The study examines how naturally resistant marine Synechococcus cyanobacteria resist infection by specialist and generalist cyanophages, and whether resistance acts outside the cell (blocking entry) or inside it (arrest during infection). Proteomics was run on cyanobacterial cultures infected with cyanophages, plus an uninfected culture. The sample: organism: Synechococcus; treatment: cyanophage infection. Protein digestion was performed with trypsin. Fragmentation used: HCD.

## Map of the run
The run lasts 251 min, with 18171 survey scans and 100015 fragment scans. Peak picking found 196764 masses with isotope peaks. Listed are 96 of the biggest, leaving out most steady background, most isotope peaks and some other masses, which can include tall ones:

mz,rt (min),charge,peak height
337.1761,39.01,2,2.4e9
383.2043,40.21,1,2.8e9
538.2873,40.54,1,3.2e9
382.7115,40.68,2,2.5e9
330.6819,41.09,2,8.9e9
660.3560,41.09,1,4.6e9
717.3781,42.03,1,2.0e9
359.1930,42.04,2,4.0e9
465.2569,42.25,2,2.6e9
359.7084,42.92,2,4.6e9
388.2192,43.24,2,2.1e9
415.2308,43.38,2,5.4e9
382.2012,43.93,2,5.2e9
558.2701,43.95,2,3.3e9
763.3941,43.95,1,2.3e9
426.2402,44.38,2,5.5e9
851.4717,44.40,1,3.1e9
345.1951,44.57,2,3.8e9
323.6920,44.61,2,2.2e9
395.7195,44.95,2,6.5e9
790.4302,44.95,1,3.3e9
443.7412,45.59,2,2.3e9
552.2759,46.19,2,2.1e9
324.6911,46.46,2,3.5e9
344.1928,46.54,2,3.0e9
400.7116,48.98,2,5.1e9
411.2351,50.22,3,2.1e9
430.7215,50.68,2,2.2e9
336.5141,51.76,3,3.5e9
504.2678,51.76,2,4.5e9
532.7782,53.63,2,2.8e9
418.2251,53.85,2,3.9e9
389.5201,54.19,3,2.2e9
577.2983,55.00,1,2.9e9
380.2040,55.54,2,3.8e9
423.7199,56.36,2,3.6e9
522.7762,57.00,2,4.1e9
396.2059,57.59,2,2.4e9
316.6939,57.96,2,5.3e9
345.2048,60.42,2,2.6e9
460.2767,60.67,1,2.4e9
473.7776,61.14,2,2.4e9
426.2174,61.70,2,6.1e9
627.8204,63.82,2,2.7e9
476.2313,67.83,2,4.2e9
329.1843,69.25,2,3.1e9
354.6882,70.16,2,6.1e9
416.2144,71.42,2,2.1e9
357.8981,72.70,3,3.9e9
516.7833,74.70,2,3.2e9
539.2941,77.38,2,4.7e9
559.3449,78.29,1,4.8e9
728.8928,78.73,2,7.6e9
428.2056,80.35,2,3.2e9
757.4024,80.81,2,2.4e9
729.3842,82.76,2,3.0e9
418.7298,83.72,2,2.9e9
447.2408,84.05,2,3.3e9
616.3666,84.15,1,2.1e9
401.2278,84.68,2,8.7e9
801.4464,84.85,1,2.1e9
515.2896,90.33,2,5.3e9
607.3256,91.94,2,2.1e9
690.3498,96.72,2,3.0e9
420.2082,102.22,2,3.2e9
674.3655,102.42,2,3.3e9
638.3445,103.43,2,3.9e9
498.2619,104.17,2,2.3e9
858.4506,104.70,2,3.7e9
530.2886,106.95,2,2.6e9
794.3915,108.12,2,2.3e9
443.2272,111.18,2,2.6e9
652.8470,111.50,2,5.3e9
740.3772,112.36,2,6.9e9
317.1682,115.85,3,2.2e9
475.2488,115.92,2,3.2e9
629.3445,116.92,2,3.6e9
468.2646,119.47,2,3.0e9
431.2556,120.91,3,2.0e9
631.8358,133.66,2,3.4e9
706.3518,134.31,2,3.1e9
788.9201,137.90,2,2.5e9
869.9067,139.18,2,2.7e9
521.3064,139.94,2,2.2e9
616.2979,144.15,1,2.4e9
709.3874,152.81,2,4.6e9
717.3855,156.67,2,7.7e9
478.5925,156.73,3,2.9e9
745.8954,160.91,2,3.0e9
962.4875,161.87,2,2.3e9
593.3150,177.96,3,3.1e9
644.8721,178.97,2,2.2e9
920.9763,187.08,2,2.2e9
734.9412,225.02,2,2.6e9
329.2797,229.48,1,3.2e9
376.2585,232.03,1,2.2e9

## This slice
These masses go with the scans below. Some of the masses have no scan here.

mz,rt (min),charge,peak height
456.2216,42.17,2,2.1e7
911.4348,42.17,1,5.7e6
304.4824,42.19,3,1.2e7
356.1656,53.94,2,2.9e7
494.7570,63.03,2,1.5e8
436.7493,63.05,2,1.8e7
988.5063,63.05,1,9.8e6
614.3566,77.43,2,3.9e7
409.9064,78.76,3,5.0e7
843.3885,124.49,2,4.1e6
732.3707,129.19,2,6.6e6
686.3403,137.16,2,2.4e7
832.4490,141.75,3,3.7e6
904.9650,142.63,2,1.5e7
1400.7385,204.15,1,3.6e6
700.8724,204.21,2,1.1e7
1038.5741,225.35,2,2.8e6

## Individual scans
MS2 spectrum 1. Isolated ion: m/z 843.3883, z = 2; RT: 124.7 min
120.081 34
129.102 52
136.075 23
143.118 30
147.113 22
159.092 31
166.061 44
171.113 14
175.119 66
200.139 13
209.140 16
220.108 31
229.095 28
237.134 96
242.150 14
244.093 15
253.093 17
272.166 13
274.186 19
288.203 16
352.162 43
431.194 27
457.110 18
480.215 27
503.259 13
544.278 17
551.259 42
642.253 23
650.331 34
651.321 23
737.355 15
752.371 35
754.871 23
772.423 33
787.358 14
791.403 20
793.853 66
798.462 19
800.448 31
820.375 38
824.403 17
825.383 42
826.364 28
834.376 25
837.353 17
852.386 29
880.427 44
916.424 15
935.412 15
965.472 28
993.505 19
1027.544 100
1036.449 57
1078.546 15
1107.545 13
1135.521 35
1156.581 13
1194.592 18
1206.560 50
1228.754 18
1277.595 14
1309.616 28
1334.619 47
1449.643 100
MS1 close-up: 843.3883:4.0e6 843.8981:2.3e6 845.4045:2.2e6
Peptide call: VHDGAAVTDWMAQER
Confidence in the match: 0.99
Other candidates: -
Labelled peaks:
175.12 → y1
503.26 → y4
820.38 → y6
935.41 → y7
1036.45 → y8
1135.52 → y9
1206.56 → y10
1277.60 → y11
1334.62 → y12
1449.64 → y13
793.85 → y14++
237.13 → b2
352.16 → b3
480.22 → b5
551.26 → b6
650.33 → b7
209.14 → a2
834.38 → precursor-H2O++
143.12 → internal-AV-CO
171.11 → internal-AV
242.15 → internal-AAV
244.09 → internal-DGA
253.09 → internal-HD
159.09 → W immonium

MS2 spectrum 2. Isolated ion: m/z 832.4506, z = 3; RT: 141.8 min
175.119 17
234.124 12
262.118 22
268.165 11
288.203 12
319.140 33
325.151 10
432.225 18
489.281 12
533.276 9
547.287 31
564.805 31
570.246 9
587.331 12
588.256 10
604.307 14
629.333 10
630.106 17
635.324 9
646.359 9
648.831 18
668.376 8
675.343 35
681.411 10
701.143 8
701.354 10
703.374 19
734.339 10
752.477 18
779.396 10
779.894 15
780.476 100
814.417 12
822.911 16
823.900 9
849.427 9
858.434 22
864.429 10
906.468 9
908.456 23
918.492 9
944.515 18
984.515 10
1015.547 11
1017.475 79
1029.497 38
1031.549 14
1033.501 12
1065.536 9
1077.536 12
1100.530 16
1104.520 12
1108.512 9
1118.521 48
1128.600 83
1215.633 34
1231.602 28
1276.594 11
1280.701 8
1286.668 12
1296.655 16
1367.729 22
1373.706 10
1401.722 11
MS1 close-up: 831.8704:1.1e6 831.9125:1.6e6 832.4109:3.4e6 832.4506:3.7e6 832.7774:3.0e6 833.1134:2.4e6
Peptide call: NRVPLTVPGSTSASPSIQVDSNLR
Confidence in the match: 0.90
Other candidates: -
Labelled peaks:
175.12 → y1
288.20 → y2
489.28 → y4
604.31 → y5
703.37 → y6
944.52 → y8
1031.55 → y9
1128.60 → y10
564.81 → y10++
1215.63 → y11
1286.67 → y12
1373.71 → y13
858.43 → y17++
681.41 → b6
780.48 → b7
1280.70 → b13
1367.73 → b14
635.32 → y12-NH3++
849.43 → y17-H2O++
752.48 → a7

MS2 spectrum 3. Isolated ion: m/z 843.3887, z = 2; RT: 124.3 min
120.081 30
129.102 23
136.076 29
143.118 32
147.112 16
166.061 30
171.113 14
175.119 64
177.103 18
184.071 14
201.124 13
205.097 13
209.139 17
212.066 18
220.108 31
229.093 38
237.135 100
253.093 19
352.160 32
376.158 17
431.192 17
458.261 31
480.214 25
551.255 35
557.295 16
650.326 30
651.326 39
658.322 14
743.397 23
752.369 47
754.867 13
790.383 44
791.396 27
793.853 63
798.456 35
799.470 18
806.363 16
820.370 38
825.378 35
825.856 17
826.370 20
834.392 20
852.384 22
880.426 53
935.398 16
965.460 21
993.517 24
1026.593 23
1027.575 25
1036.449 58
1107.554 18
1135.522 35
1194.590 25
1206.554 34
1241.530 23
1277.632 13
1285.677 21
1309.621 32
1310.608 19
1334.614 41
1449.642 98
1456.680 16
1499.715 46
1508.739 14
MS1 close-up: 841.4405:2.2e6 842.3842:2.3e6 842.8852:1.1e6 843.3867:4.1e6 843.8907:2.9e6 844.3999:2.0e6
The same precursor as scan 1 and at about the same time. Recurring here: scan 1's y6, y7, y8, y9, y10, y12, y13 and y14++.
Peptide call: VHDGAAVTDWMAQER
Confidence in the match: 0.99
Other candidates: -
Labelled peaks:
175.12 → y1
820.37 → y6
935.40 → y7
1036.45 → y8
1135.52 → y9
1206.55 → y10
1334.61 → y12
1449.64 → y13
793.85 → y14++
237.14 → b2
352.16 → b3
480.21 → b5
551.26 → b6
650.33 → b7
209.14 → a2
834.39 → precursor-H2O++

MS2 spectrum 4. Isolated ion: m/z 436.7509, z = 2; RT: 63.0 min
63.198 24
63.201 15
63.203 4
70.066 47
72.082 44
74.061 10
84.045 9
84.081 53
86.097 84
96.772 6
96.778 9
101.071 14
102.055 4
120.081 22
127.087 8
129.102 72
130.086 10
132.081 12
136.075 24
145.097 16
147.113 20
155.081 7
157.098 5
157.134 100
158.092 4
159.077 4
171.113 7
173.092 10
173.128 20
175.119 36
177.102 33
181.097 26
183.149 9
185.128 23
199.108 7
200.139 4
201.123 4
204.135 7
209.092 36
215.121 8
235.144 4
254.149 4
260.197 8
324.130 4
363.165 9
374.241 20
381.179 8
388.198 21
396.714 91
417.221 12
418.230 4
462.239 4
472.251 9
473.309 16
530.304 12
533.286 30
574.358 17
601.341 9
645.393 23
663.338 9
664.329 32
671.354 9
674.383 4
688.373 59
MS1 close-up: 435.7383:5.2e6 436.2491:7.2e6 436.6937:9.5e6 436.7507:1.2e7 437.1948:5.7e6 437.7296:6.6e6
Peptide call: AISALQNR
Confidence in the match: 0.99
Other candidates: -
Labelled peaks:
175.12 → y1
417.22 → y3
530.30 → y4
601.34 → y5
688.37 → y6
185.13 → b2
158.09 → y1-NH3
671.35 → y6-NH3
254.15 → b3-H2O
157.13 → a2
84.05 → Q-NH3 immonium
86.10 → L/I immonium
101.07 → Q immonium

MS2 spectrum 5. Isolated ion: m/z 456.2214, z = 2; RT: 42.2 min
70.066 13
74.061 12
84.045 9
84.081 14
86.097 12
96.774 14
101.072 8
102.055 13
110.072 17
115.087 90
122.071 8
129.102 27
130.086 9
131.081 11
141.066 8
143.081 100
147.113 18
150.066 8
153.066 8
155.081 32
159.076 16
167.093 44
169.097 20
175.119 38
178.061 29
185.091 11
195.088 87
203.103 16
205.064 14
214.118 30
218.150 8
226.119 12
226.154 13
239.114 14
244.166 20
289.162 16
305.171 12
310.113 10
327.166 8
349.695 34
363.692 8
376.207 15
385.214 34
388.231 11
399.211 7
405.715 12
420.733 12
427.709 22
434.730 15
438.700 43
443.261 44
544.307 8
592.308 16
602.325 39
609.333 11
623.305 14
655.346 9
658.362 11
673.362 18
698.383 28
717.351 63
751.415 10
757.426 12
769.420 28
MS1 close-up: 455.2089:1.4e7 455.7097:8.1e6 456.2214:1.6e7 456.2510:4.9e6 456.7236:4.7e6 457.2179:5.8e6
Peptide call: GHN(deam)GLQER
Confidence in the match: 0.98
Other candidates: -
Labelled peaks:
175.12 → y1
602.33 → y5
717.35 → y6
427.71 → y7++
195.09 → b2
310.11 → b3
167.09 → a2
84.05 → E-H2O immonium
86.10 → L/I immonium
101.07 → Q immonium
102.06 → E immonium
110.07 → H immonium

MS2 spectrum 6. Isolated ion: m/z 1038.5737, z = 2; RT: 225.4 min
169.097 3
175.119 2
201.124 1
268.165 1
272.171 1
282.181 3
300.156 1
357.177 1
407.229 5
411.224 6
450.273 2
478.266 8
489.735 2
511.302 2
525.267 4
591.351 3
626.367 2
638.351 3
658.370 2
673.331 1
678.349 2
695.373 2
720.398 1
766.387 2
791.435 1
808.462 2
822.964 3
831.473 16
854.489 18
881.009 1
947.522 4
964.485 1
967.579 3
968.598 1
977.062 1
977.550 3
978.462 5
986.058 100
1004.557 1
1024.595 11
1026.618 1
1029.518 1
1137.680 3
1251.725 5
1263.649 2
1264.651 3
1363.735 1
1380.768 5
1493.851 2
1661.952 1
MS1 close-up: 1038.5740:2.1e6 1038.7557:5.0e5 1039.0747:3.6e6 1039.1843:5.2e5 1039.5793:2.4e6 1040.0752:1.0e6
Peptide call: AIPNYNVMGVAKAALEASVR picked at isotope +2
Confidence in the match: 0.35
Other candidates: NRQLISLDMGSLVAGAKFR (0.05)
The evidence is split between these peptides.
Labelled peaks for the leading candidate:
175.12 → y1
282.18 → b3
673.33 → b6

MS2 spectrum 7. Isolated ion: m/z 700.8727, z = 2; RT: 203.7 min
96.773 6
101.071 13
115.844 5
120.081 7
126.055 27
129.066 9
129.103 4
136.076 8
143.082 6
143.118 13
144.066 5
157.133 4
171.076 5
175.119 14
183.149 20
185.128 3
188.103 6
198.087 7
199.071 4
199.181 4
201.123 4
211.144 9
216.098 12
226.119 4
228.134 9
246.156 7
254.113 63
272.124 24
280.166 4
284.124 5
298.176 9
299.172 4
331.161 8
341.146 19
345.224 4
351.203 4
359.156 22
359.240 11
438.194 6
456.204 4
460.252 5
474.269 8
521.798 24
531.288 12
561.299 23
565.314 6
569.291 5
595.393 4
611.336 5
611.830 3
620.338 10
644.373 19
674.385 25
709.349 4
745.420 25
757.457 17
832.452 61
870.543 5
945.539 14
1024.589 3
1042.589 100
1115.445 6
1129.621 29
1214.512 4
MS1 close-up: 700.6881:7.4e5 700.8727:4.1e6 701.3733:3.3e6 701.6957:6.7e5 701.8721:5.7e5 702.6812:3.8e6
Peptide call: (ac)-TQSPISALSDLAR
Confidence in the match: 0.99
Other candidates: -
Labelled peaks:
175.12 → y1
246.16 → y2
359.24 → y3
474.27 → y4
561.30 → y5
674.39 → y6
745.42 → y7
832.45 → y8
945.54 → y9
1042.59 → y10
521.80 → y10++
1129.62 → y11
565.31 → y11++
144.07 → b1
272.12 → b2
359.16 → b3
456.20 → b4
569.29 → b5
620.34 → y12-H2O++
254.11 → b2-H2O
341.15 → b3-H2O
438.19 → b4-H2O
709.35 → b7-H2O
331.16 → a3
157.13 → internal-AL-CO
183.15 → internal-PI-CO
185.13 → internal-AL
188.10 → internal-QS-CO
198.09 → internal-QS-H2O
201.12 → internal-IS
211.14 → internal-PI
216.10 → internal-QS
280.17 → internal-SPI-H2O
298.18 → internal-SPI
101.07 → Q immonium

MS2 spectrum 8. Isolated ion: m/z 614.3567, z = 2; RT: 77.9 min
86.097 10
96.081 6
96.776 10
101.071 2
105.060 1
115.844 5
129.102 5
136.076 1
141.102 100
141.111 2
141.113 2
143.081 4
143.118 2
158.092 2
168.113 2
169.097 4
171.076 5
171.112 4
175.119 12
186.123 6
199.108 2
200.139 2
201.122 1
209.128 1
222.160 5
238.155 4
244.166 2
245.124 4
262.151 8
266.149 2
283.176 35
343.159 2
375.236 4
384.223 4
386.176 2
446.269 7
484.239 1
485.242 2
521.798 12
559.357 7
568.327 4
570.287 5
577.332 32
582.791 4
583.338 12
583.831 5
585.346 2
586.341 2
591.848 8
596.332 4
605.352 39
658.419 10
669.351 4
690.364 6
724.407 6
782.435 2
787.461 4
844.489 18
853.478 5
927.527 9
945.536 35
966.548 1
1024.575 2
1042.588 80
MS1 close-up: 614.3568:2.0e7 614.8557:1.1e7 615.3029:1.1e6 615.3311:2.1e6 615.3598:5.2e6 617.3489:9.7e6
Peptide call: K(cam)PTGEVLAISR
Confidence in the match: 0.45
Other candidates: (cam)-KPTGEVLAISR (0.45)
The doubt is over which residue is modified.
Labelled peaks for the leading candidate:
175.12 → y1
262.15 → y2
375.24 → y3
446.27 → y4
559.36 → y5
658.42 → y6
787.46 → y7
844.49 → y8
945.54 → y9
1042.59 → y10
521.80 → y10++
283.18 → b2
384.22 → b3
570.29 → b5
669.35 → b6
782.44 → b7
853.48 → b8
966.55 → b9
158.09 → y1-NH3
245.12 → y2-NH3
927.53 → y9-H2O
1024.58 → y10-H2O
266.15 → b2-NH3
605.35 → precursor-H2O++
171.11 → internal-PT-CO
199.11 → internal-PT
201.12 → internal-IS
484.24 → internal-PTGEV
86.10 → L/I immonium

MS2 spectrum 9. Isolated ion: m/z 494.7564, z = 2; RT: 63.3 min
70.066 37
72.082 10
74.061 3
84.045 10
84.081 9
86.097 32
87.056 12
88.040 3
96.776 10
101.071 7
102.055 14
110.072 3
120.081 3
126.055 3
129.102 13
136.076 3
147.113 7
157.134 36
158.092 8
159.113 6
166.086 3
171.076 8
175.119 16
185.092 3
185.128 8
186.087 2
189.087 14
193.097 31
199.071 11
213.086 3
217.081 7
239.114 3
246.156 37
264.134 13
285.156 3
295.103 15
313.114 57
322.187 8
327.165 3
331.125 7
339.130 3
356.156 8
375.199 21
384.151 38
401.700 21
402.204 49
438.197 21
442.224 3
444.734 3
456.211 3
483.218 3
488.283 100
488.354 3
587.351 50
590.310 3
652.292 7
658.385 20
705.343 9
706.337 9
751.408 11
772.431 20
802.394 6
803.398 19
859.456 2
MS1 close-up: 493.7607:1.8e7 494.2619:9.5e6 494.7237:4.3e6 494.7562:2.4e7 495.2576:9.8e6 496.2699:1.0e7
Peptide call: ESNAVLEAR
Confidence in the match: 0.99
Other candidates: -
Labelled peaks:
175.12 → y1
246.16 → y2
375.20 → y3
488.28 → y4
587.35 → y5
658.39 → y6
772.43 → y7
859.46 → y8
217.08 → b2
331.13 → b3
158.09 → y1-NH3
199.07 → b2-H2O
313.11 → b3-H2O
384.15 → b4-H2O
483.22 → b5-H2O
102.06 → a1
189.09 → a2
186.09 → internal-NA
285.16 → internal-NAV
72.08 → V immonium
84.05 → E-H2O immonium
86.10 → L/I immonium
87.06 → N immonium

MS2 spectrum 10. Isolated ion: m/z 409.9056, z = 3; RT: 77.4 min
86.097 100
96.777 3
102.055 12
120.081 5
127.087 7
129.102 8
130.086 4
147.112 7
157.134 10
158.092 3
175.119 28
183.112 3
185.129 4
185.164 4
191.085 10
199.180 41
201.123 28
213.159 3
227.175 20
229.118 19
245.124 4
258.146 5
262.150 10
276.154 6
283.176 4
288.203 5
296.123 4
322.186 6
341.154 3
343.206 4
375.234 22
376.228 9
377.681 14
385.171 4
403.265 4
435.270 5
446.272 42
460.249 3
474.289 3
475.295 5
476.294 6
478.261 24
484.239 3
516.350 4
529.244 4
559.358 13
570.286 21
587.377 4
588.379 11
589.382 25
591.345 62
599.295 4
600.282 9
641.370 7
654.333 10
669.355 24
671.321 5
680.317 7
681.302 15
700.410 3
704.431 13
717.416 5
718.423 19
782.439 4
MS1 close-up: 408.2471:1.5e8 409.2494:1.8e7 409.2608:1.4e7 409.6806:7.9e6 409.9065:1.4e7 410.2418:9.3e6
Peptide call: KPTGE(cam)VLAISR
Confidence in the match: 0.15
Other candidates: K(cam)PTGEVLAISR (0.15); (cam)-KPTGEVLAISR (0.05)
The doubt is over which residue is modified.
Labelled peaks for the leading candidate:
175.12 → y1
262.15 → y2
375.23 → y3
446.27 → y4
559.36 → y5
570.29 → b5
669.36 → b6
782.44 → b7
158.09 → y1-NH3
245.12 → y2-NH3
86.10 → L/I immonium

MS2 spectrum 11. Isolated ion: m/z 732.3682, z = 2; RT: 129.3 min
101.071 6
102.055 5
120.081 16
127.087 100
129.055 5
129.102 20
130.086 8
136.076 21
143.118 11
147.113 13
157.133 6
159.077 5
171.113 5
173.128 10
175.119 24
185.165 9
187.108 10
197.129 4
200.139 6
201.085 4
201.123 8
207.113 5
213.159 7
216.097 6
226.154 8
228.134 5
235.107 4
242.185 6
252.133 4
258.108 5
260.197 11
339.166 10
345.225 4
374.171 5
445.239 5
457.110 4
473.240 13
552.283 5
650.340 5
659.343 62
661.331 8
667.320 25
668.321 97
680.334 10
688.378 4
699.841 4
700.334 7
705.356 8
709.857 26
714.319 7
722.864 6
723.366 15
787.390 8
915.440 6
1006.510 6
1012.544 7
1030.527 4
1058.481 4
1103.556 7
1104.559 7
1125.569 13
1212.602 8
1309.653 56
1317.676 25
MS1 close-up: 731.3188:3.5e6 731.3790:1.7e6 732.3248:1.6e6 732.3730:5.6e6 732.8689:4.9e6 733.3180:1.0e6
Peptide call: (cam)-PPSPLSSGAFYQR
Confidence in the match: 0.85
Other candidates: -
Labelled peaks:
175.12 → y1
915.44 → y8
1125.57 → y10
1212.60 → y11
1309.65 → y12
252.13 → b2
339.17 → b3
723.37 → b7
667.32 → y5-NH3
705.36 → b7-H2O
127.09 → a1
216.10 → internal-SGA
101.07 → Q immonium
120.08 → F immonium
136.08 → Y immonium

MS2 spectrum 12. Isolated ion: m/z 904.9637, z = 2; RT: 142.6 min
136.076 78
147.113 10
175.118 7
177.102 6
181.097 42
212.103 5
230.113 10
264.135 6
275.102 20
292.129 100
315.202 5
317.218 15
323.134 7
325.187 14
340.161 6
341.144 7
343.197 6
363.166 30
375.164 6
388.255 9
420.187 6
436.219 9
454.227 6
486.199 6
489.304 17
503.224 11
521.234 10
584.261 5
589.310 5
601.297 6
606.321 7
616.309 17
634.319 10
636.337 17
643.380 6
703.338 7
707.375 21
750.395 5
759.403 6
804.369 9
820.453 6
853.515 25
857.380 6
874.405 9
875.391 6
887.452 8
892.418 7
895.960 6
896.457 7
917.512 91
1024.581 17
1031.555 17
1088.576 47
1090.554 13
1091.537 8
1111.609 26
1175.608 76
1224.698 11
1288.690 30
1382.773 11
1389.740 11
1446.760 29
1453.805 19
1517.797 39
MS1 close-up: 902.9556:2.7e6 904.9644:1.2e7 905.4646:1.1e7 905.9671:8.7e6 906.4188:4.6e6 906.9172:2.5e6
Peptide call: YQAGTLSGNPLAM(ox)TAGIK
Confidence in the match: 0.99
Other candidates: -
Labelled peaks:
147.11 → y1
317.22 → y3
388.26 → y4
489.30 → y5
636.34 → y6
707.38 → y7
820.45 → y8
917.51 → y9
1031.56 → y10
1088.58 → y11
1175.61 → y12
1288.69 → y13
1389.74 → y14
1446.76 → y15
1517.80 → y16
759.40 → y16++
292.13 → b2
363.17 → b3
420.19 → b4
521.23 → b5
634.32 → b6
892.42 → b9
643.38 → y7-CH4SO
853.52 → y9-CH4SO
1024.58 → y11-CH4SO
1111.61 → y12-CH4SO
1224.70 → y13-CH4SO
1453.81 → y16-CH4SO
750.40 → y16-H2O++
275.10 → b2-NH3
503.22 → b5-H2O
616.31 → b6-H2O
703.34 → b7-H2O
874.41 → b9-H2O
875.39 → b9-NH3
264.14 → a2
606.32 → a6
895.96 → precursor-H2O++
896.46 → precursor-NH3++
212.10 → internal-NP
230.11 → internal-AGT
325.19 → internal-NPL
343.20 → internal-AGTL
601.30 → internal-PLAM(ox)TA
136.08 → Y immonium

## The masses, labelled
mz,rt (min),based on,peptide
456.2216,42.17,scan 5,GHN(deam)GLQER
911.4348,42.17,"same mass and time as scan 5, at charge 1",GHN(deam)GLQER
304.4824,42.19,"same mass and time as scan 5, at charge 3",GHN(deam)GLQER
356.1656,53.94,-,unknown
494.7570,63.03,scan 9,ESNAVLEAR
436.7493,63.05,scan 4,AISALQNR
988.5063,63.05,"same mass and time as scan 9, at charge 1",ESNAVLEAR
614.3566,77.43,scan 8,K(cam)PTGEVLAISR (site uncertain)
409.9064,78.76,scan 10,KPTGE(cam)VLAISR (only a guess)
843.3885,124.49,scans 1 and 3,VHDGAAVTDWMAQER
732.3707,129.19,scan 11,(cam)-PPSPLSSGAFYQR
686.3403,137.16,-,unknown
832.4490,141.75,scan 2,NRVPLTVPGSTSASPSIQVDSNLR
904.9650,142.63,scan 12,YQAGTLSGNPLAM(ox)TAGIK
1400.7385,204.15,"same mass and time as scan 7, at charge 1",(ac)-TQSPISALSDLAR
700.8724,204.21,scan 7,(ac)-TQSPISALSDLAR
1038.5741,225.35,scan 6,AIPNYNVMGVAKAALEASVR picked at isotope +2 (only a guess)